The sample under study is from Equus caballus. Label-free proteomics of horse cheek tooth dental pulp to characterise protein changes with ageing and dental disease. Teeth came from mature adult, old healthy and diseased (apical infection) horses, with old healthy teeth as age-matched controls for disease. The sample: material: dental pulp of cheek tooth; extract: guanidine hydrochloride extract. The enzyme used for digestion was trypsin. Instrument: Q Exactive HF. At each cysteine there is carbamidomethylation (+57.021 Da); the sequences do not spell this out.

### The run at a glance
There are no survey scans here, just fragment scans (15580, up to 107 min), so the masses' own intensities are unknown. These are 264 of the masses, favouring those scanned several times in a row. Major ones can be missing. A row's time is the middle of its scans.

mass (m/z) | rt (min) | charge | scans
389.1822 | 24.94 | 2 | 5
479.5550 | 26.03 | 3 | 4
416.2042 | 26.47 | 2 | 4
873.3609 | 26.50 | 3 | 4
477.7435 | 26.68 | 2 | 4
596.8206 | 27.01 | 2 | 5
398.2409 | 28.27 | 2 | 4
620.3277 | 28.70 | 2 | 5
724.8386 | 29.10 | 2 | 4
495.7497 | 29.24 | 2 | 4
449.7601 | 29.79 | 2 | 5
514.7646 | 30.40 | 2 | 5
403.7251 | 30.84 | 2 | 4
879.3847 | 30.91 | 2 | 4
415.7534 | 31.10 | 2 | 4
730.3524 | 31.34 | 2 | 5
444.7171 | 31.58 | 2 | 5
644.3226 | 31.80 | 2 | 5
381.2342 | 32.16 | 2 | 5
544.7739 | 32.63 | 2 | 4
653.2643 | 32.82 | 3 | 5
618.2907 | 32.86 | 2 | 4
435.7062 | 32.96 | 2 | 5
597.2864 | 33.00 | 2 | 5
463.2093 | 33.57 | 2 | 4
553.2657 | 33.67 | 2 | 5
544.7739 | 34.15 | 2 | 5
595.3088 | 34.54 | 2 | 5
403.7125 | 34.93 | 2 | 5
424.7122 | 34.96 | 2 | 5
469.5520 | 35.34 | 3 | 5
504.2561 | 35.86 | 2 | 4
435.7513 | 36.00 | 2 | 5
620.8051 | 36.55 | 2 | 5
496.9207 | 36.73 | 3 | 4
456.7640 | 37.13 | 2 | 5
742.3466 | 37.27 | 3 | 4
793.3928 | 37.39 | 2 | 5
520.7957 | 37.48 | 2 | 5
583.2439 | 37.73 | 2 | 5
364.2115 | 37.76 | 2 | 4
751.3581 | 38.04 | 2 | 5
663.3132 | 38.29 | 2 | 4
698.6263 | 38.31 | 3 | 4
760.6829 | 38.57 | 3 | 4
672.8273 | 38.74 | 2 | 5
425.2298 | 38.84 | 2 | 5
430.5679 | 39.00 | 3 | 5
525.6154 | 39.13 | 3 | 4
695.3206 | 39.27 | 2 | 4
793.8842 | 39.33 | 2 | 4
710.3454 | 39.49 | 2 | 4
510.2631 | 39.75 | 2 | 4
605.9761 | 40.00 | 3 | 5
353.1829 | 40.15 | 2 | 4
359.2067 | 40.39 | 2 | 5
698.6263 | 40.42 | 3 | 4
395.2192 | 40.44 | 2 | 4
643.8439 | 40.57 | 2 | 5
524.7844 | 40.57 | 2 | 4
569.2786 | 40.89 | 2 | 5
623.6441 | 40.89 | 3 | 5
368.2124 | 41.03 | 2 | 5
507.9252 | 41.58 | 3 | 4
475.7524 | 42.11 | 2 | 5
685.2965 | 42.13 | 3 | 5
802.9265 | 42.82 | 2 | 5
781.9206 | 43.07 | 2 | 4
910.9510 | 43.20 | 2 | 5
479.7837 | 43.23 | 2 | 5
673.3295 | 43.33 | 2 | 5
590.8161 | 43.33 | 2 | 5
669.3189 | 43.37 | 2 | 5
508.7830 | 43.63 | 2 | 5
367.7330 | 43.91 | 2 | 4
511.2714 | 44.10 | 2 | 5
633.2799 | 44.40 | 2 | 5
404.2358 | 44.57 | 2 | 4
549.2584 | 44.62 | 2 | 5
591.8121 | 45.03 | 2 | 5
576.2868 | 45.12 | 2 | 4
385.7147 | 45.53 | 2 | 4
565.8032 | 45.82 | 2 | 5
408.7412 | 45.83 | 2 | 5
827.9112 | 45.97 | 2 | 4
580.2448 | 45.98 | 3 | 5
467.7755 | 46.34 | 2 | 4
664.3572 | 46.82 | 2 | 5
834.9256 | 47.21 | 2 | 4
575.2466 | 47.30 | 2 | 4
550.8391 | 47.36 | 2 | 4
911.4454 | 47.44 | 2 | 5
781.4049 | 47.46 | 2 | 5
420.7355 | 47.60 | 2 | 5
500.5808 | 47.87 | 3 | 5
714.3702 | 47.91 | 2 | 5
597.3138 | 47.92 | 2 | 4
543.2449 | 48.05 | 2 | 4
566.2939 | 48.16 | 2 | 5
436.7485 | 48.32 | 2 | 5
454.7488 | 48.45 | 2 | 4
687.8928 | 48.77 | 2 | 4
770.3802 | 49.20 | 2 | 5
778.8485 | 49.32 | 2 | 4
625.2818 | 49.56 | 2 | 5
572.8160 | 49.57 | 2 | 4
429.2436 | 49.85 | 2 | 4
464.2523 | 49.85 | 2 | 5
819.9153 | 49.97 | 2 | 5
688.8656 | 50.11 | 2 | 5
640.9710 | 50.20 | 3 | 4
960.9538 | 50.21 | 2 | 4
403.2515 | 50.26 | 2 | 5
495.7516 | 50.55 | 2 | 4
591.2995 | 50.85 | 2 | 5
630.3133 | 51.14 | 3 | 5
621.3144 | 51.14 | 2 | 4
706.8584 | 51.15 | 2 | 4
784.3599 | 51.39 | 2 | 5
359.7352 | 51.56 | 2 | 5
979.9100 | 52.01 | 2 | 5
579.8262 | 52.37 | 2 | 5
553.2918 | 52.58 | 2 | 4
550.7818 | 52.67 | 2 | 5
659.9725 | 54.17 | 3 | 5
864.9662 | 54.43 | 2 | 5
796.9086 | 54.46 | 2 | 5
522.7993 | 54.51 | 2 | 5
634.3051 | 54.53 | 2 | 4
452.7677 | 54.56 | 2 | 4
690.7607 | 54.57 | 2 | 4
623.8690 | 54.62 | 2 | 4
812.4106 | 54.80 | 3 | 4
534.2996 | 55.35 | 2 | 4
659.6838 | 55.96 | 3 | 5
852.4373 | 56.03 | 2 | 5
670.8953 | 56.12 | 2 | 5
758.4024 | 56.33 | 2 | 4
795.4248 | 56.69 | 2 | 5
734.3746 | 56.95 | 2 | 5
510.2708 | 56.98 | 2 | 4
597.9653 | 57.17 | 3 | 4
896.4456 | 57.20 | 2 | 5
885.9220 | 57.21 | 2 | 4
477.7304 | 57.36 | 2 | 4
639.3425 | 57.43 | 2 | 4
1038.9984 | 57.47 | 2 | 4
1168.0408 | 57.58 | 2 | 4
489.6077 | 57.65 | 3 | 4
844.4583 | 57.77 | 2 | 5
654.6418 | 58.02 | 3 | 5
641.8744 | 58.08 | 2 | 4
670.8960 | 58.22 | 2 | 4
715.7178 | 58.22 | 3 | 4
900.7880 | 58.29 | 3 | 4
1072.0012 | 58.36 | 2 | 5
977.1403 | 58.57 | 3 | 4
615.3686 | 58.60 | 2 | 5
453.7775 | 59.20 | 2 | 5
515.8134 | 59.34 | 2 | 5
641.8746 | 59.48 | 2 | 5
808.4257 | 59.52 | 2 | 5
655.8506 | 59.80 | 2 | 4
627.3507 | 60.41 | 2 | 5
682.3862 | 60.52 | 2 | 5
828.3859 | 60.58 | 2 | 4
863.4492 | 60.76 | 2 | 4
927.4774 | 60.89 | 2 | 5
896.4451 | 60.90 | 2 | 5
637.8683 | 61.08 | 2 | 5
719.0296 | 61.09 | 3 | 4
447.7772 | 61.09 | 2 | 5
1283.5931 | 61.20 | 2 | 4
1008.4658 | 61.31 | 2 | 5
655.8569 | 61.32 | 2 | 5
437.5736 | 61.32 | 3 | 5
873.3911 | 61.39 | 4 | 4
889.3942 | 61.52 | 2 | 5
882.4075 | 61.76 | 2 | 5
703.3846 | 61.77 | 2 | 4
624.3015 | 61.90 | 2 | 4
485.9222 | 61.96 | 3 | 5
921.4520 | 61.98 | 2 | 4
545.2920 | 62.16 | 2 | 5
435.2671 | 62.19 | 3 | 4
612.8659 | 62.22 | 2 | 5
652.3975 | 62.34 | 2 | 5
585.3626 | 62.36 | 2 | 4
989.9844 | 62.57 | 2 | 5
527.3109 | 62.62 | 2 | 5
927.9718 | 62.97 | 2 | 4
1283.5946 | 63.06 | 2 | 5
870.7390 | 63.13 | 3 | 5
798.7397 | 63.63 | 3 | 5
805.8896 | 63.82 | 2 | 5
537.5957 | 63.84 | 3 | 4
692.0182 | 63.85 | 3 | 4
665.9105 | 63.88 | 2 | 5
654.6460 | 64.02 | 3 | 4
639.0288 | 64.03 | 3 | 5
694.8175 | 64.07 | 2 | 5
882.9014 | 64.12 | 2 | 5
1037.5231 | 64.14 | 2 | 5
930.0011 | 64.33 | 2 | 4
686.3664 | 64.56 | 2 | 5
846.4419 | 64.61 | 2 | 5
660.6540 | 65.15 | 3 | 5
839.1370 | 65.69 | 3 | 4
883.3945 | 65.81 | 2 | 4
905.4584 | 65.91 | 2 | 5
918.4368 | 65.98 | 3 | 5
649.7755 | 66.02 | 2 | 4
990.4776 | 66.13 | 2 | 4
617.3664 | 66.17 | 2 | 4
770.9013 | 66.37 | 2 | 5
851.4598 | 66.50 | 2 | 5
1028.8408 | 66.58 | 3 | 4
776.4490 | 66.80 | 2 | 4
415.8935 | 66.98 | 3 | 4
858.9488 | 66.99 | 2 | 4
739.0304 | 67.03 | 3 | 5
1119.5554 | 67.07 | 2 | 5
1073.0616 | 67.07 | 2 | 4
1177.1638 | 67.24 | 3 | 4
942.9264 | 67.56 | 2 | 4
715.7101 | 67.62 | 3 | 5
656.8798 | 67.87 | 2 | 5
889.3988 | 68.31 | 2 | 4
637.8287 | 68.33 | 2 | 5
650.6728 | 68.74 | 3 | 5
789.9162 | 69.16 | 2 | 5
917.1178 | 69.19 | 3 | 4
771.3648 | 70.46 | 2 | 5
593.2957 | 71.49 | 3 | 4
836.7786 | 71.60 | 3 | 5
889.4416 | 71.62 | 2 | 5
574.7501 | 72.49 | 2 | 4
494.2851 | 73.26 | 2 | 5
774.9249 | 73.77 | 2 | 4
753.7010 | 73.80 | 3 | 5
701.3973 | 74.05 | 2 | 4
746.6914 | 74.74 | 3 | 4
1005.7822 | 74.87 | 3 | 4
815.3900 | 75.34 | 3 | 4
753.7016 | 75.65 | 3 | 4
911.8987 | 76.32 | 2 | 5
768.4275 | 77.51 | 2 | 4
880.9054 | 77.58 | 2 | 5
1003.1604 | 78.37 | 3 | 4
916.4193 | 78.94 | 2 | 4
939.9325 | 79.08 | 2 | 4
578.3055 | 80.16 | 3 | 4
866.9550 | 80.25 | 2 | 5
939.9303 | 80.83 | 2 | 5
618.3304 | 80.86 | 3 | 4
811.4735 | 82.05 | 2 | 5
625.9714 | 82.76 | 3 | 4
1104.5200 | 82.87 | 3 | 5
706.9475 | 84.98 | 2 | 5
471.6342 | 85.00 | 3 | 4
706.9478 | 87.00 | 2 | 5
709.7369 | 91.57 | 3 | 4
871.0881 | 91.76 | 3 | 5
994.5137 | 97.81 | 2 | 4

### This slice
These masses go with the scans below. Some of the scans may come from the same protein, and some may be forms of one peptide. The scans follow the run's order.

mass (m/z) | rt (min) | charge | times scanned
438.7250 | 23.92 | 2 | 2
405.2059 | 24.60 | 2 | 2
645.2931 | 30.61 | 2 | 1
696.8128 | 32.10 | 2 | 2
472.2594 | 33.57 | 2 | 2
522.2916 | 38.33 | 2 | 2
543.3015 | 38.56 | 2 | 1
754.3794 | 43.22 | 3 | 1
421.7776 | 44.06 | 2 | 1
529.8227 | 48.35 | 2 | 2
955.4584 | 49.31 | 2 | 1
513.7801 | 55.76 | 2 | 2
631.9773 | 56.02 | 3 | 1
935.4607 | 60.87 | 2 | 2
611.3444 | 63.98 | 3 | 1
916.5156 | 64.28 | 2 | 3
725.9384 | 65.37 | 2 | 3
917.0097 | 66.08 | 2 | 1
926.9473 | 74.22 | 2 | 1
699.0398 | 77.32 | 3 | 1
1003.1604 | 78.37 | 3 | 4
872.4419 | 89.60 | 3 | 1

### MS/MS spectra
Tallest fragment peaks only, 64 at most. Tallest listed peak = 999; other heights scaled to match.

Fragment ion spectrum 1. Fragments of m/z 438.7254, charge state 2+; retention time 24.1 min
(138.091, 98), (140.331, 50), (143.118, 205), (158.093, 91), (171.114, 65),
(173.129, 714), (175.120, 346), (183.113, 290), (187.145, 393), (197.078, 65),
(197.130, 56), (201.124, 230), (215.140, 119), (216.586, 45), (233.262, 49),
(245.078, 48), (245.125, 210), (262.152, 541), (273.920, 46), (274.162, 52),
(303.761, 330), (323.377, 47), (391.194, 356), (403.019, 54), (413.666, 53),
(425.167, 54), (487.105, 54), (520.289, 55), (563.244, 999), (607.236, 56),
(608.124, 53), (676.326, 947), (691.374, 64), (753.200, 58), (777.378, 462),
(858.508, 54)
Labelled peaks: y1 = 175.120; y2 = 262.152; y3 = 391.194; y5 = 563.244; y6 = 676.326; y7 = 777.378; b2 = 201.124; y1-NH3 = 158.093; y2-NH3 = 245.125; b2-H2O = 183.113; a2 = 173.129; LG-CO internal = 143.118; LG internal = 171.114; TL-CO internal = 187.145; TL-H2O internal = 197.130; TL internal = 215.140; DE internal = 245.078
First choice: VTLGDESR, high, 99%

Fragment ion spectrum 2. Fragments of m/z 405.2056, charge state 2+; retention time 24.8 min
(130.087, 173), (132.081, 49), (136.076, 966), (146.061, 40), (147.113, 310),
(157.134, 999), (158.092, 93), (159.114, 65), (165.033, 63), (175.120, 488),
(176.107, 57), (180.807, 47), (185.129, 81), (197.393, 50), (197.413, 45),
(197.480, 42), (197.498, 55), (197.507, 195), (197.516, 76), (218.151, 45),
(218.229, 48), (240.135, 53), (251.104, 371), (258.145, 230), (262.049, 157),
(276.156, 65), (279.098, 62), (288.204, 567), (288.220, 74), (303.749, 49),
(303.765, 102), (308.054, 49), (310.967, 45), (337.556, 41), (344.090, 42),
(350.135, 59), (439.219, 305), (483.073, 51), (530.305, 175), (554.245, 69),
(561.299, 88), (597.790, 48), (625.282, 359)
Labelled peaks: y1 = 147.113; y2 = 276.156; y3 = 439.219; y4 = 554.245; y5 = 625.282; b2 = 185.129; y1-NH3 = 130.087; y2-H2O = 258.145; a2 = 157.134; DY-CO internal = 251.104; DY internal = 279.098; ADY internal = 350.135; imm. Y = 136.076
First choice: AIADYEK, high, 99%

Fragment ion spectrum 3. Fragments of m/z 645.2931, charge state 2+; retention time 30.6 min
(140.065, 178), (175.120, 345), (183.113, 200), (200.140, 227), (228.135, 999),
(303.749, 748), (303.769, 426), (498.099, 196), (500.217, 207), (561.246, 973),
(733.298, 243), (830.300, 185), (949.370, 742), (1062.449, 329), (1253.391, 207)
Labelled peaks: y1 = 175.120; y4 = 561.246; y6 = 733.298; y8 = 949.370; y9 = 1062.449; b2 = 228.135; a2 = 200.140
First choice: INISEGN(deam)CPER, high, 98%

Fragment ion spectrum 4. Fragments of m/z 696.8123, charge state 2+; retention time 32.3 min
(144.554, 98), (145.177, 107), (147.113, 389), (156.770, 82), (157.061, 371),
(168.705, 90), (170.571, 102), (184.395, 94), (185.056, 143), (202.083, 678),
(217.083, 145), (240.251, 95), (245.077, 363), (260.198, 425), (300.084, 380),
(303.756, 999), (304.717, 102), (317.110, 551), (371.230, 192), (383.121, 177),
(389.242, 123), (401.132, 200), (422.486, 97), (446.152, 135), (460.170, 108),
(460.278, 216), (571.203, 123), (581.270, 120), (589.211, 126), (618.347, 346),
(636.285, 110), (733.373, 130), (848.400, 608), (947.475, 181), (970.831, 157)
Labelled peaks: y1 = 147.113; y2 = 260.198; y3 = 389.242; y4 = 460.278; y6 = 618.347; y7 = 733.373; y8 = 848.400; y9 = 947.475; b2 = 202.083; b3 = 317.110; b4 = 446.152; y3-H2O = 371.230; b2-NH3 = 185.056; b3-NH3 = 300.084; DE-CO internal = 217.083; DE internal = 245.077
First choice: SNDEVDDSAAELK, high, 99%

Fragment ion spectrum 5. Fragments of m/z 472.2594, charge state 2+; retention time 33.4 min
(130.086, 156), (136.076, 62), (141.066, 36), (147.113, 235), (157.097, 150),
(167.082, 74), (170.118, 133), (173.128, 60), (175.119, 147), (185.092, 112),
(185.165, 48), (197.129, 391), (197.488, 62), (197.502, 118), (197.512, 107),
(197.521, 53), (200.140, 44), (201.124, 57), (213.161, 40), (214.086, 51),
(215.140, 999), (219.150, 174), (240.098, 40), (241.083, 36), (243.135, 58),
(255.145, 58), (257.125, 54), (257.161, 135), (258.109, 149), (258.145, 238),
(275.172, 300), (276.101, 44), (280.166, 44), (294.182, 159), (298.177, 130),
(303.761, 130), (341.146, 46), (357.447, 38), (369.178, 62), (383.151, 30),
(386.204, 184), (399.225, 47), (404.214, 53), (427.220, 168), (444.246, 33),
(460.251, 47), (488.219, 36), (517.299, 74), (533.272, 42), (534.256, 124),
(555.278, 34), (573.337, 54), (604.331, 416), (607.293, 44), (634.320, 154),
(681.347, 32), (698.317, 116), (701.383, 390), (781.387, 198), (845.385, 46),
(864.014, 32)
Labelled peaks: y1 = 147.113; y2 = 275.172; y3 = 404.214; y4 = 517.299; y5 = 604.331; y6 = 701.383; b2 = 243.135; b4 = 427.220; y1-NH3 = 130.086; y2-H2O = 257.161; y2-NH3 = 258.145; y3-H2O = 386.204; y7-NH3++ = 399.225; a2 = 215.140; PS-CO internal = 157.097; PS-H2O internal = 167.082; SL-CO internal = 173.128; PS internal = 185.092; SL internal = 201.124; EQ-H2O internal = 240.098; EQ internal = 258.109; LPS-H2O internal = 280.166; LPS internal = 298.177; PSLEQ internal = 555.278
First choice: ELPSLEQK, high, 99%

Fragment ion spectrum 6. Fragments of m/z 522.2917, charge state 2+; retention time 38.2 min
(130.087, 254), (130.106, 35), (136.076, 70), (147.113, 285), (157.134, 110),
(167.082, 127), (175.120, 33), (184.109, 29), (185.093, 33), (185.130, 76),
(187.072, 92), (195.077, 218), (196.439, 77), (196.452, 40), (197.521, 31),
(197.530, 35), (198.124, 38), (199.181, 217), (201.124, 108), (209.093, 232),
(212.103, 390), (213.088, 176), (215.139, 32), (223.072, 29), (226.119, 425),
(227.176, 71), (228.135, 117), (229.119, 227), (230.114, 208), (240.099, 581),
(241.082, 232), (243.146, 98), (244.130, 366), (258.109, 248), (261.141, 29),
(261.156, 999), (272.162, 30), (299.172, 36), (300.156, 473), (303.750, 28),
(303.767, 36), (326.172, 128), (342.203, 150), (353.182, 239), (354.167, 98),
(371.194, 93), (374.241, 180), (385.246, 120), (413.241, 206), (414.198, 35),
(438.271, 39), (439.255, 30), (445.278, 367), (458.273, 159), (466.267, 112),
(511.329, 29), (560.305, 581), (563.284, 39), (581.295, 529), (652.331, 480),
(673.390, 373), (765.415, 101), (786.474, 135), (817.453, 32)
Labelled peaks: y1 = 147.113; y2 = 261.156; y3 = 374.241; y4 = 445.278; y5 = 560.305; y6 = 673.390; y7 = 786.474; b2 = 258.109; b3 = 371.194; y1-NH3 = 130.087; y2-H2O = 243.146; y2-NH3 = 244.130; b2-H2O = 240.099; b2-NH3 = 241.082; b3-H2O = 353.182; b3-NH3 = 354.167; b4-H2O = 466.267; b5-H2O = 581.295; b6-H2O = 652.331; b7-H2O = 765.415; a2 = 230.114; AI-CO internal = 157.134; AI internal = 185.130; DA internal = 187.072; II-CO internal = 199.181; ID-CO internal = 201.124; II internal = 227.176; IN internal = 228.135; ID internal = 229.119; AIN internal = 299.172; IDA internal = 300.156; IID internal = 342.203; IIDA internal = 413.241; DAIN internal = 414.198
First choice: QEIIDAINK, high, 99%

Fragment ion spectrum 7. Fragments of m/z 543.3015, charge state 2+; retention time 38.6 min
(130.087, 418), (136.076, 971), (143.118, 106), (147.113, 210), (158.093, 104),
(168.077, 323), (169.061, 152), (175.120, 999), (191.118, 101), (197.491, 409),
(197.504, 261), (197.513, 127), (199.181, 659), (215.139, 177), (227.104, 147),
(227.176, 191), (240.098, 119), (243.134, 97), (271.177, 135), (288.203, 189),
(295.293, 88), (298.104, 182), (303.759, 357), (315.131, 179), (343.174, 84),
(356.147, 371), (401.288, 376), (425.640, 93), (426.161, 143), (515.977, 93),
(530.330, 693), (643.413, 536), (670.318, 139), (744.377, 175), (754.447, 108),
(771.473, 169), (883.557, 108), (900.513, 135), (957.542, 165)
Labelled peaks: y1 = 175.120; y2 = 288.203; y3 = 401.288; y4 = 530.330; y5 = 643.413; y6 = 771.473; y7 = 900.513; y8 = 957.542; b3 = 315.131; y2-NH3 = 271.177; y6-NH3 = 754.447; b2-H2O = 168.077; b2-NH3 = 169.061; b3-NH3 = 298.104; b4-NH3 = 426.161; a2 = 158.093; II-CO internal = 199.181; IE-CO internal = 215.139; II internal = 227.176; IE internal = 243.134
First choice: QGEQIEIIR, high, 99%

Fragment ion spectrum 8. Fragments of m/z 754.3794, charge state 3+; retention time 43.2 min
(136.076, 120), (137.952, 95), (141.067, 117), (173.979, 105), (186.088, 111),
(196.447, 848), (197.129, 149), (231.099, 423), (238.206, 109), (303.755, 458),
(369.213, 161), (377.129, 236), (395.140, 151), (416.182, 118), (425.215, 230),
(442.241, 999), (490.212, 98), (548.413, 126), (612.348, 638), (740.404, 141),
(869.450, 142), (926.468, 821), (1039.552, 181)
Labelled peaks: y4 = 442.241; y6 = 612.348; y7 = 740.404; y8 = 869.450; y9 = 926.468; y10 = 1039.552; y4-NH3 = 425.215; QG internal = 186.088
First choice: GAQGP(ox)P(ox)GSTGPP(ox)GLIGEQGIP(ox)GPR, very low, 15%; GAQGPP(ox)GSTGP(ox)P(ox)GLIGEQGIP(ox)GPR, very low, 15%
Localization is not certain.

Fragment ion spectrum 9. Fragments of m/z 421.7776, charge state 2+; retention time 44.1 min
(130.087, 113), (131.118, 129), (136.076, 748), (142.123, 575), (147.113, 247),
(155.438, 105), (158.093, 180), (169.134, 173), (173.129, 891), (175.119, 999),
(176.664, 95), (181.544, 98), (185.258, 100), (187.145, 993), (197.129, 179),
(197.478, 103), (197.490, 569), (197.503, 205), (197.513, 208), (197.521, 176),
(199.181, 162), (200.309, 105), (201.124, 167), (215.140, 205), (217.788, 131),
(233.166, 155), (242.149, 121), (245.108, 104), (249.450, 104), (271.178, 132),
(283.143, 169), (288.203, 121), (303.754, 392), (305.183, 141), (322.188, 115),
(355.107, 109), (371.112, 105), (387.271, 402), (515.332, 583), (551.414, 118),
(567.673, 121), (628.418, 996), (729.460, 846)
Labelled peaks: y1 = 175.119; y2 = 288.203; y3 = 387.271; y4 = 515.332; y5 = 628.418; y6 = 729.460; b2 = 215.140; y1-NH3 = 158.093; y2-NH3 = 271.178; b2-H2O = 197.129; a2 = 187.145; LQ internal = 242.149
First choice: LTLQVLR, high, 99%

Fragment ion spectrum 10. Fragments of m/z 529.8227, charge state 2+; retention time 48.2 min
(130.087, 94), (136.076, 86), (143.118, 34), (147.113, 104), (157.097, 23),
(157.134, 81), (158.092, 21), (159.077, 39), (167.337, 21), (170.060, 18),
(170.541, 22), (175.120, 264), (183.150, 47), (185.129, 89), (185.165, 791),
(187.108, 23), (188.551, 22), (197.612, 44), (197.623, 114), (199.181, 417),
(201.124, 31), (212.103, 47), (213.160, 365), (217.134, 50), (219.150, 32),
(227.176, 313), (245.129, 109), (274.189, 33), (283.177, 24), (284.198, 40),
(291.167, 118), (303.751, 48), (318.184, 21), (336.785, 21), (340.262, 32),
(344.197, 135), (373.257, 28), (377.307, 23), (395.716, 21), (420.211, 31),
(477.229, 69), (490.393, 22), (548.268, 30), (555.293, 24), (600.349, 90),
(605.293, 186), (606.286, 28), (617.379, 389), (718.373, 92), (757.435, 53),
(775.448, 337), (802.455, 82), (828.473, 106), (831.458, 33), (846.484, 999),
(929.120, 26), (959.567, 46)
Labelled peaks: y1 = 175.120; y2 = 274.189; y3 = 373.257; y5 = 617.379; y7 = 775.448; y8 = 846.484; y9 = 959.567; b2 = 213.160; b3 = 284.198; y1-NH3 = 158.092; y5-NH3 = 600.349; y7-H2O = 757.435; y8-H2O = 828.473; a2 = 185.165; LA-CO internal = 157.134; GT internal = 159.077; LA internal = 185.129; PF-CO internal = 217.134; PF internal = 245.129; PFV internal = 344.197
First choice: VLAGTPFVVR, high, 99%

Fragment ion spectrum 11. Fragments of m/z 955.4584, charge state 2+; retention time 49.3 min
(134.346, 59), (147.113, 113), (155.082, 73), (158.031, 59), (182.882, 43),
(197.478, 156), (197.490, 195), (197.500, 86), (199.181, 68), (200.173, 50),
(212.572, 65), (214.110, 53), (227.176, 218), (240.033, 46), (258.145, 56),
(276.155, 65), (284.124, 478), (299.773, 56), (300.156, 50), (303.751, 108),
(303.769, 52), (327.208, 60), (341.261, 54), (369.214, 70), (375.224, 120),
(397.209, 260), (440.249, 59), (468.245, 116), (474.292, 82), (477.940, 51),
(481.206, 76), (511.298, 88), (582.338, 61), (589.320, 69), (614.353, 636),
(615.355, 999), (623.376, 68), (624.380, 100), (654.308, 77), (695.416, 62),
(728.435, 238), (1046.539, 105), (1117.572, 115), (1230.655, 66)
Labelled peaks: y1 = 147.113; y2 = 276.155; y3 = 375.224; y4 = 474.292; y5 = 589.320; y10 = 1046.539; y11 = 1117.572; y12 = 1230.655; y2-H2O = 258.145
First choice: TSGSEM(ox)ALASGDVVDVVEK, fairly high, 90%

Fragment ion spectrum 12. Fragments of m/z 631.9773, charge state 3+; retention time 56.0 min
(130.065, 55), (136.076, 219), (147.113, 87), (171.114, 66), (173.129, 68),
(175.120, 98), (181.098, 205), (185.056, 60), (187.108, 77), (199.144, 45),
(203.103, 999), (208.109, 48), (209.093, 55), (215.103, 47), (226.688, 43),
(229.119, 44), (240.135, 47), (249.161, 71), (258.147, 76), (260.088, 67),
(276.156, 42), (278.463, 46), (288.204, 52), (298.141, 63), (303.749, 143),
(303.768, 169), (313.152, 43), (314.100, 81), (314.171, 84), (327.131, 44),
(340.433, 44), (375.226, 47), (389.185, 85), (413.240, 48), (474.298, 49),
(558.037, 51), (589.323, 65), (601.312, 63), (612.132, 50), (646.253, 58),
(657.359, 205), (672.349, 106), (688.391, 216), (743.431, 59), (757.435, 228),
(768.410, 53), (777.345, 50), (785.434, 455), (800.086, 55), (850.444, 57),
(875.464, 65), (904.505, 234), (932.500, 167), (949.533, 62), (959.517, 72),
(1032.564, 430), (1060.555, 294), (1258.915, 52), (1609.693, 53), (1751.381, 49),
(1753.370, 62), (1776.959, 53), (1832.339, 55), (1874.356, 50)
Against scan 11, this peptide measures about 15.99 Da lighter. Shared peaks include that scan's y1, y2, y3, y4 and y5.
Labelled peaks: y1 = 147.113; y2 = 276.156; y3 = 375.226; y4 = 474.298; y5 = 589.323; y6 = 688.391; y9 = 959.517; b8 = 777.345; y2-H2O = 258.147; b7-H2O = 646.253
First choice: TSGSEMALASGDVVDVVEK, fairly high, 90%

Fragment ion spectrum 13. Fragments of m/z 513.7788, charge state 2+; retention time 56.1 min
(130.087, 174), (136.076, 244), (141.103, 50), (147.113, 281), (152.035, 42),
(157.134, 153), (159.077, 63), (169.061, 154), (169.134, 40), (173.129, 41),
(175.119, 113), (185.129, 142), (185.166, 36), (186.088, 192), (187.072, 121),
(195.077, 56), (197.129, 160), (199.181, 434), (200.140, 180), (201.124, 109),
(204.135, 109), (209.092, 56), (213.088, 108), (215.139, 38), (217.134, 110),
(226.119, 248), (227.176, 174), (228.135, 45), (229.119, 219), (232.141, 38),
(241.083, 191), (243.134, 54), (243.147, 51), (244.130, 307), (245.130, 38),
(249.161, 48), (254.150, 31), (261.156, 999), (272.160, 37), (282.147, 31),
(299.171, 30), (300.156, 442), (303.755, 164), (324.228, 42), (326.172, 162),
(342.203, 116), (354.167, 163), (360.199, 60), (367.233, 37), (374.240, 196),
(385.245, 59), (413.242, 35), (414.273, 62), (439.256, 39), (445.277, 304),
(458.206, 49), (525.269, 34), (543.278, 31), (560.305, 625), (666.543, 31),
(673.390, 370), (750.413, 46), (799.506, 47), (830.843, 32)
Against scan 6, this peptide measures about 17.03 Da lighter. The peaks in common include that scan's y1, y2, y3, y4, y5 and y6. Shifted by that mass: that scan's b2 to 241.083, b3 to 354.167.
Labelled peaks: y1 = 147.113; y2 = 261.156; y3 = 374.240; y4 = 445.277; y5 = 560.305; y6 = 673.390; b2 = 241.083; b3 = 354.167; y1-NH3 = 130.087; y2-H2O = 243.147; y2-NH3 = 244.130; y5-NH3 = 543.278; a2 = 213.088; a3 = 326.172; AI-CO internal = 157.134; DA-CO internal = 159.077; AI internal = 185.129; DA internal = 187.072; II-CO internal = 199.181; IN-CO internal = 200.140; ID-CO internal = 201.124; EI-CO internal = 215.139; II internal = 227.176; IN internal = 228.135; ID internal = 229.119; EI internal = 243.134; AIN internal = 299.171; IDA internal = 300.156; IID internal = 342.203; IIDA internal = 413.242
First choice: (pyro)-QEIIDAINK, high, 99%

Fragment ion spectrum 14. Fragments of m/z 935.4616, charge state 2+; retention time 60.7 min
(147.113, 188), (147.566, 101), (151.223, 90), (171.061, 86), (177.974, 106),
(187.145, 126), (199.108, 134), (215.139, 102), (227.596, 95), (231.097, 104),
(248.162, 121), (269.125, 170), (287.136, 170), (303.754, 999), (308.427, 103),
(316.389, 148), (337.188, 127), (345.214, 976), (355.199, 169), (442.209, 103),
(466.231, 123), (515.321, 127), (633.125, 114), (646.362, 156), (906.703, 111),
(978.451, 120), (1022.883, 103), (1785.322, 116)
Labelled peaks: y1 = 147.113; y2 = 248.162; y3 = 345.214; y5 = 515.321; y6 = 646.362; b3 = 287.136; b3-H2O = 269.125
First choice: QGTLTEYCSALMGLPTK, fairly high, 90%

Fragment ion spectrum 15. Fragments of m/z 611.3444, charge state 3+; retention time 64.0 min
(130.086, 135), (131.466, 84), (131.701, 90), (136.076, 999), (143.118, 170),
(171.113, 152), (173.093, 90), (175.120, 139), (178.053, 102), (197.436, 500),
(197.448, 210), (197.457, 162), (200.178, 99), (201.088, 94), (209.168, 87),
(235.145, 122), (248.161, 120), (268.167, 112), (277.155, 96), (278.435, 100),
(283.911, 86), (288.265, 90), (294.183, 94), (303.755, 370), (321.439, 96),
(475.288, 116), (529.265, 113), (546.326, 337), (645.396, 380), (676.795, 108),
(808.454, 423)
Labelled peaks: y2 = 248.161; y4 = 475.288; y5 = 546.326; y6 = 645.396; y7 = 808.454; b2 = 171.113; b5 = 529.265; y1-NH3 = 130.086; a2 = 143.118; TA internal = 173.093; AE internal = 201.088; LY internal = 277.155; imm. Y = 136.076
First choice: VAEQTPLTALYVANLTK, fairly high, 90%

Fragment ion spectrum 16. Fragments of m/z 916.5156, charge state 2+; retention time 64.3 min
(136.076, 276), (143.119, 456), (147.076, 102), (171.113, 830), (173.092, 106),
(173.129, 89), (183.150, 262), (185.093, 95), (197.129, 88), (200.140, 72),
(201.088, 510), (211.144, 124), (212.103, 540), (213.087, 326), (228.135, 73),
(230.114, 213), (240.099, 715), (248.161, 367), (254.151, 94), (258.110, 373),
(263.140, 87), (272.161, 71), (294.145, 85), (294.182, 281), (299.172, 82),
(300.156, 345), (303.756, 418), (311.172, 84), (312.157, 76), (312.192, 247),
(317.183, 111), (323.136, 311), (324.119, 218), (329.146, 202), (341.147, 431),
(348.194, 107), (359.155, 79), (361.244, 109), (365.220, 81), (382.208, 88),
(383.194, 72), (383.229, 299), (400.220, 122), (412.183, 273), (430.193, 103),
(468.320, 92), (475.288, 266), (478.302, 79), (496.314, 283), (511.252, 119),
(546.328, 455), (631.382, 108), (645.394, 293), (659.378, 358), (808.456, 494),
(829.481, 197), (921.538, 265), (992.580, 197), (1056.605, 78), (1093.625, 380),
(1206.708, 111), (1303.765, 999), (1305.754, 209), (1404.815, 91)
Same neutral mass as scan 15, in a different charge state and at about the same time. The peaks in common include scan 15's b2, y2, y4, y5, y6 and y7.
Labelled peaks: y2 = 248.161; y3 = 361.244; y4 = 475.288; y5 = 546.328; y6 = 645.394; y7 = 808.456; y8 = 921.538; y9 = 992.580; y10 = 1093.625; y11 = 1206.708; y12 = 1303.765; y13 = 1404.815; b2 = 171.113; b3 = 300.156; b5-H2O = 511.252; a2 = 143.119; a3 = 272.161; TA internal = 173.092; PL-CO internal = 183.150; NL-CO internal = 200.140; AE internal = 201.088; PL internal = 211.144; QT-H2O internal = 212.103; NL internal = 228.135; QT internal = 230.114; EQ-H2O internal = 240.099; EQ internal = 258.110; YV internal = 263.140; TPL-H2O internal = 294.182; ANL internal = 299.172; TPL internal = 312.192; AEQ internal = 329.146; EQT-H2O internal = 341.147; ALY internal = 348.194; EQT internal = 359.155; PLTA internal = 383.229; ANLT internal = 400.220; AEQT internal = 430.193; PLTAL internal = 496.314; PLTALY internal = 659.378; imm. Y = 136.076
First choice: VAEQTPLTALYVANLTK, high, 99%

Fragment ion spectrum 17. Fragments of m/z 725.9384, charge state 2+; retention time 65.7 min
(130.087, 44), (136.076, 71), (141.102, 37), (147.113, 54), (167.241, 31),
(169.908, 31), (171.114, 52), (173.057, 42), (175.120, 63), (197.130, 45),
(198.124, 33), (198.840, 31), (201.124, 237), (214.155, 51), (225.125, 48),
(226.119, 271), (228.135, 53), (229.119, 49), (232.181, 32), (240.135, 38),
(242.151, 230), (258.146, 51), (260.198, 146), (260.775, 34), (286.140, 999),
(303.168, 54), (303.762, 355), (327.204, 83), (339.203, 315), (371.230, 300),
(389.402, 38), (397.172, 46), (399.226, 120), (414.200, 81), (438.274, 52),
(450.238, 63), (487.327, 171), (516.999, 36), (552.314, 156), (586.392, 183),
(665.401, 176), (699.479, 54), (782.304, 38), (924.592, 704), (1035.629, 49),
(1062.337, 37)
Labelled peaks: y1 = 147.113; y2 = 260.198; y4 = 487.327; y5 = 586.392; y6 = 699.479; y8 = 924.592; b2 = 171.114; b3 = 286.140; b4 = 399.226; y1-NH3 = 130.087; y9-NH3 = 1035.629; a3 = 258.146; a4 = 371.230; GD internal = 173.057; QP-CO internal = 198.124; DL-CO internal = 201.124; LQ-CO internal = 214.155; QP internal = 226.119; NL internal = 228.135; DL internal = 229.119; LQ internal = 242.151; IVN internal = 327.204; LQP internal = 339.203; GDLQ internal = 414.200; PQIV internal = 438.274; PQIVN internal = 552.314; PQIVNL internal = 665.401
First choice: IGDLQPQIVNLLK, high, 99%

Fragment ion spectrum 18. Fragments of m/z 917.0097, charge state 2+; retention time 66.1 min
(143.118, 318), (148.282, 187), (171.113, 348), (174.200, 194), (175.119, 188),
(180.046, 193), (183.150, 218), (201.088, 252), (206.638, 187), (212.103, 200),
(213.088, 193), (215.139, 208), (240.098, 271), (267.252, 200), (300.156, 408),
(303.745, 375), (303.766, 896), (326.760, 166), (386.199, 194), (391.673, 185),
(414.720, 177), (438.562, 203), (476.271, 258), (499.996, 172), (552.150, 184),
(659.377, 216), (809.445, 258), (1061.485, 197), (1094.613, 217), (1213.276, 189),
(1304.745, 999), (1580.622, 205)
Relative to scan 16, this peptide measures about 0.99 Da heavier. The peaks in common include scan 16's b2 and b3. Shifted by that mass: scan 16's y4 to 476.271, y7 to 809.445, y10 to 1094.613, y12 to 1304.745.
Labelled peaks: y4 = 476.271; y7 = 809.445; y10 = 1094.613; y12 = 1304.745; b2 = 171.113; b3 = 300.156; a2 = 143.118; PLTALY internal = 659.377
First choice: VAEQTPLTALYVAN(deam)LTK, medium, 80%

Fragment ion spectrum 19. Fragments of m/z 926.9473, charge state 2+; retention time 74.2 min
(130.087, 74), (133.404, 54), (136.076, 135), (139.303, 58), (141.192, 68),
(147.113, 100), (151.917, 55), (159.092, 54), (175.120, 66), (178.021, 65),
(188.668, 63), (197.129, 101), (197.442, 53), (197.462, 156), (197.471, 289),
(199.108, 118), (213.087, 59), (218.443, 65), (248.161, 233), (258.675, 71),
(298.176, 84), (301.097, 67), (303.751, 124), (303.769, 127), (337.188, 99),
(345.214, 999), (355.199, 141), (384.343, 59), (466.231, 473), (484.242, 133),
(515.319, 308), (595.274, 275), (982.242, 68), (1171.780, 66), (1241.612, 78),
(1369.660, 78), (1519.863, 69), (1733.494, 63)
Relative to scan 14, this peptide measures about 17.03 Da lighter. Shared peaks include scan 14's y1, y2, y3 and y5.
Labelled peaks: y1 = 147.113; y2 = 248.161; y3 = 345.214; y5 = 515.319; y12 = 1369.660; b5 = 484.242; y1-NH3 = 130.087; b5-H2O = 466.231; b6-H2O = 595.274; PT internal = 199.108; imm. Y = 136.076
First choice: (pyro)-QGTLTEYCSALMGLPTK, fairly high, 90%

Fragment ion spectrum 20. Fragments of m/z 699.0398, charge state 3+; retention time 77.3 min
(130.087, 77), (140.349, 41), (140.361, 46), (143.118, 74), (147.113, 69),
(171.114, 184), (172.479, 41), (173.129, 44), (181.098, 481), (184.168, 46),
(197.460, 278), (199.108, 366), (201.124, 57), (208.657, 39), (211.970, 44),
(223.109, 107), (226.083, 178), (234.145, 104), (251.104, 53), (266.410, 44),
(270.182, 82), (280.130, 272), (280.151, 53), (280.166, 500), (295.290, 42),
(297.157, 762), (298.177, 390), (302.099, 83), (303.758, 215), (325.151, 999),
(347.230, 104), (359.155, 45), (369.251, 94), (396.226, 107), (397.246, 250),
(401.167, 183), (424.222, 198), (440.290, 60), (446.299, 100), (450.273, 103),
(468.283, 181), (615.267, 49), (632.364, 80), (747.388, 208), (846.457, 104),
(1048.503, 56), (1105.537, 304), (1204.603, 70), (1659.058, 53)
Labelled peaks: y1 = 147.113; y2 = 234.145; y3 = 347.230; y4 = 446.299; y6 = 632.364; y7 = 747.388; y8 = 846.457; y11 = 1105.537; y12 = 1204.603; b2 = 226.083; b3 = 325.151; b4 = 424.222; y1-NH3 = 130.087; a3 = 297.157; a4 = 396.226; VA-CO internal = 143.118; VA internal = 171.114; TV-CO internal = 173.129; PT-H2O internal = 181.098; PT internal = 199.108; TV internal = 201.124; VVA internal = 270.182; VPT-H2O internal = 280.166; VPT internal = 298.177; DAD internal = 302.099; VGSD internal = 359.155; VVAV internal = 369.251; VVPT internal = 397.246; DVDA internal = 401.167; PTVVA internal = 468.283
First choice: (pyro)-QNVVPTVVAVGSDVDADVLSK, high, 99%

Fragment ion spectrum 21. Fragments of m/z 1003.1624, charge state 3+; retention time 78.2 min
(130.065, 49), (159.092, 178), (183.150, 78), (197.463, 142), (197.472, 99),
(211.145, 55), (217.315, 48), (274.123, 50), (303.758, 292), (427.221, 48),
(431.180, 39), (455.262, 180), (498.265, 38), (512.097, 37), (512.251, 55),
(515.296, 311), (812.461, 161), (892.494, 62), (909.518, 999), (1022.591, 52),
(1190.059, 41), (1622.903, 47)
Labelled peaks: b8 = 812.461; b9 = 909.518; b9++ = 455.262; b9-NH3 = 892.494
First choice: AKSRVVGNPFDSQTEQGPQVDETQFNK at M+1, low, 45%

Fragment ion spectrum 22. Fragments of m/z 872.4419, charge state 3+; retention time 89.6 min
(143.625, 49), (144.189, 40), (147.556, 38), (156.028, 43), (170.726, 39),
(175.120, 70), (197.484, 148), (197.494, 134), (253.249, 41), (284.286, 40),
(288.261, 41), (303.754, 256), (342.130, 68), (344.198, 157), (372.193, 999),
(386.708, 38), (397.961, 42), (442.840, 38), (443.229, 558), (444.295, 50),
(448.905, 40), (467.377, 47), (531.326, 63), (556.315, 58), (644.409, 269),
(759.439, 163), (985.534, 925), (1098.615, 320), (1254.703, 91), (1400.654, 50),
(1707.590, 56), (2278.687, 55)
Labelled peaks: y1 = 175.120; y4 = 444.295; y5 = 531.326; y6 = 644.409; y7 = 759.439; y9 = 985.534; y10 = 1098.615; y12 = 1254.703; b3 = 372.193; b4 = 443.229; b5 = 556.315; a3 = 344.198; PED internal = 342.130
First choice: (pyro)-QLFALSCTAEEQGVLPEDLSGVIR, fairly high, 90%

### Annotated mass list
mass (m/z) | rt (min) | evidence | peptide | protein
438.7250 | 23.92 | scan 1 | VTLGDESR | ICAM3
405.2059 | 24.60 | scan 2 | AIADYEK | NCF1
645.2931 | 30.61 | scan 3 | INISEGN(deam)CPER | PCBP1
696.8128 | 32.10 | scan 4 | SNDEVDDSAAELK | COL6A3
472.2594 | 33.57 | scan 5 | ELPSLEQK | COL6A3
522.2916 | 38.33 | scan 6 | QEIIDAINK | COL6A3
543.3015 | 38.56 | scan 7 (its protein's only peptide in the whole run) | QGEQIEIIR | FYB1 (rests on one peptide)
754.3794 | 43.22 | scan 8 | GAQGP(ox)P(ox)GSTGPP(ox)GLIGEQGIP(ox)GPR (only a guess) | COL6A3, if the peptide is right
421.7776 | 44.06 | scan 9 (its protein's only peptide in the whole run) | LTLQVLR | MEFV (rests on one peptide)
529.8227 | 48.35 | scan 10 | VLAGTPFVVR | ICAM3
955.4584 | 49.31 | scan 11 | TSGSEM(ox)ALASGDVVDVVEK | NCF1
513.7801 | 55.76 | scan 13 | (pyro)-QEIIDAINK | COL6A3
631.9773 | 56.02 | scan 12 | TSGSEMALASGDVVDVVEK | NCF1
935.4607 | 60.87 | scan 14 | QGTLTEYCSALMGLPTK | NCF1
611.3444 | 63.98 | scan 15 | VAEQTPLTALYVANLTK | ALDH2
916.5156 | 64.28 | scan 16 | VAEQTPLTALYVANLTK | ALDH2
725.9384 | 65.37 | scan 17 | IGDLQPQIVNLLK | COL6A3
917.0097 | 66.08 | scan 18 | VAEQTPLTALYVAN(deam)LTK (uncertain) | ALDH2, if the peptide is right
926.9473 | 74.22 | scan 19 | (pyro)-QGTLTEYCSALMGLPTK | NCF1
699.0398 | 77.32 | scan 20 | (pyro)-QNVVPTVVAVGSDVDADVLSK | COL6A2
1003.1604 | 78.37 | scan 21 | AKSRVVGNPFDSQTEQGPQVDETQFNK at M+1 (only a guess) | ALDH2, if the peptide is right
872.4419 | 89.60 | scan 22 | (pyro)-QLFALSCTAEEQGVLPEDLSGVIR | GNAI2

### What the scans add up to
- Scans 1 and 10: 2 peptides of Tyrosine kinase 2 (ICAM3, F6SIE2). These scans cover residues 304-311 and 452-461 of its 554 residues.
- Scans 2, 11, 12, 14 and 19: 3 peptides of Neutrophil cytosolic factor 1 (NCF1, A0A9L0QYV6). These scans cover residues 91-107 and 163-188 of its 394 residues.
- Scans 4, 5, 6, 13 and 17: 4 peptides of Collagen alpha-3(VI) chain (COL6A3, A0A5F5PTP6). These scans cover residues 1108-1120, 1454-1466, 1502-1509 and 1806-1814 of its 3273 residues. Scan 8 may belong here too.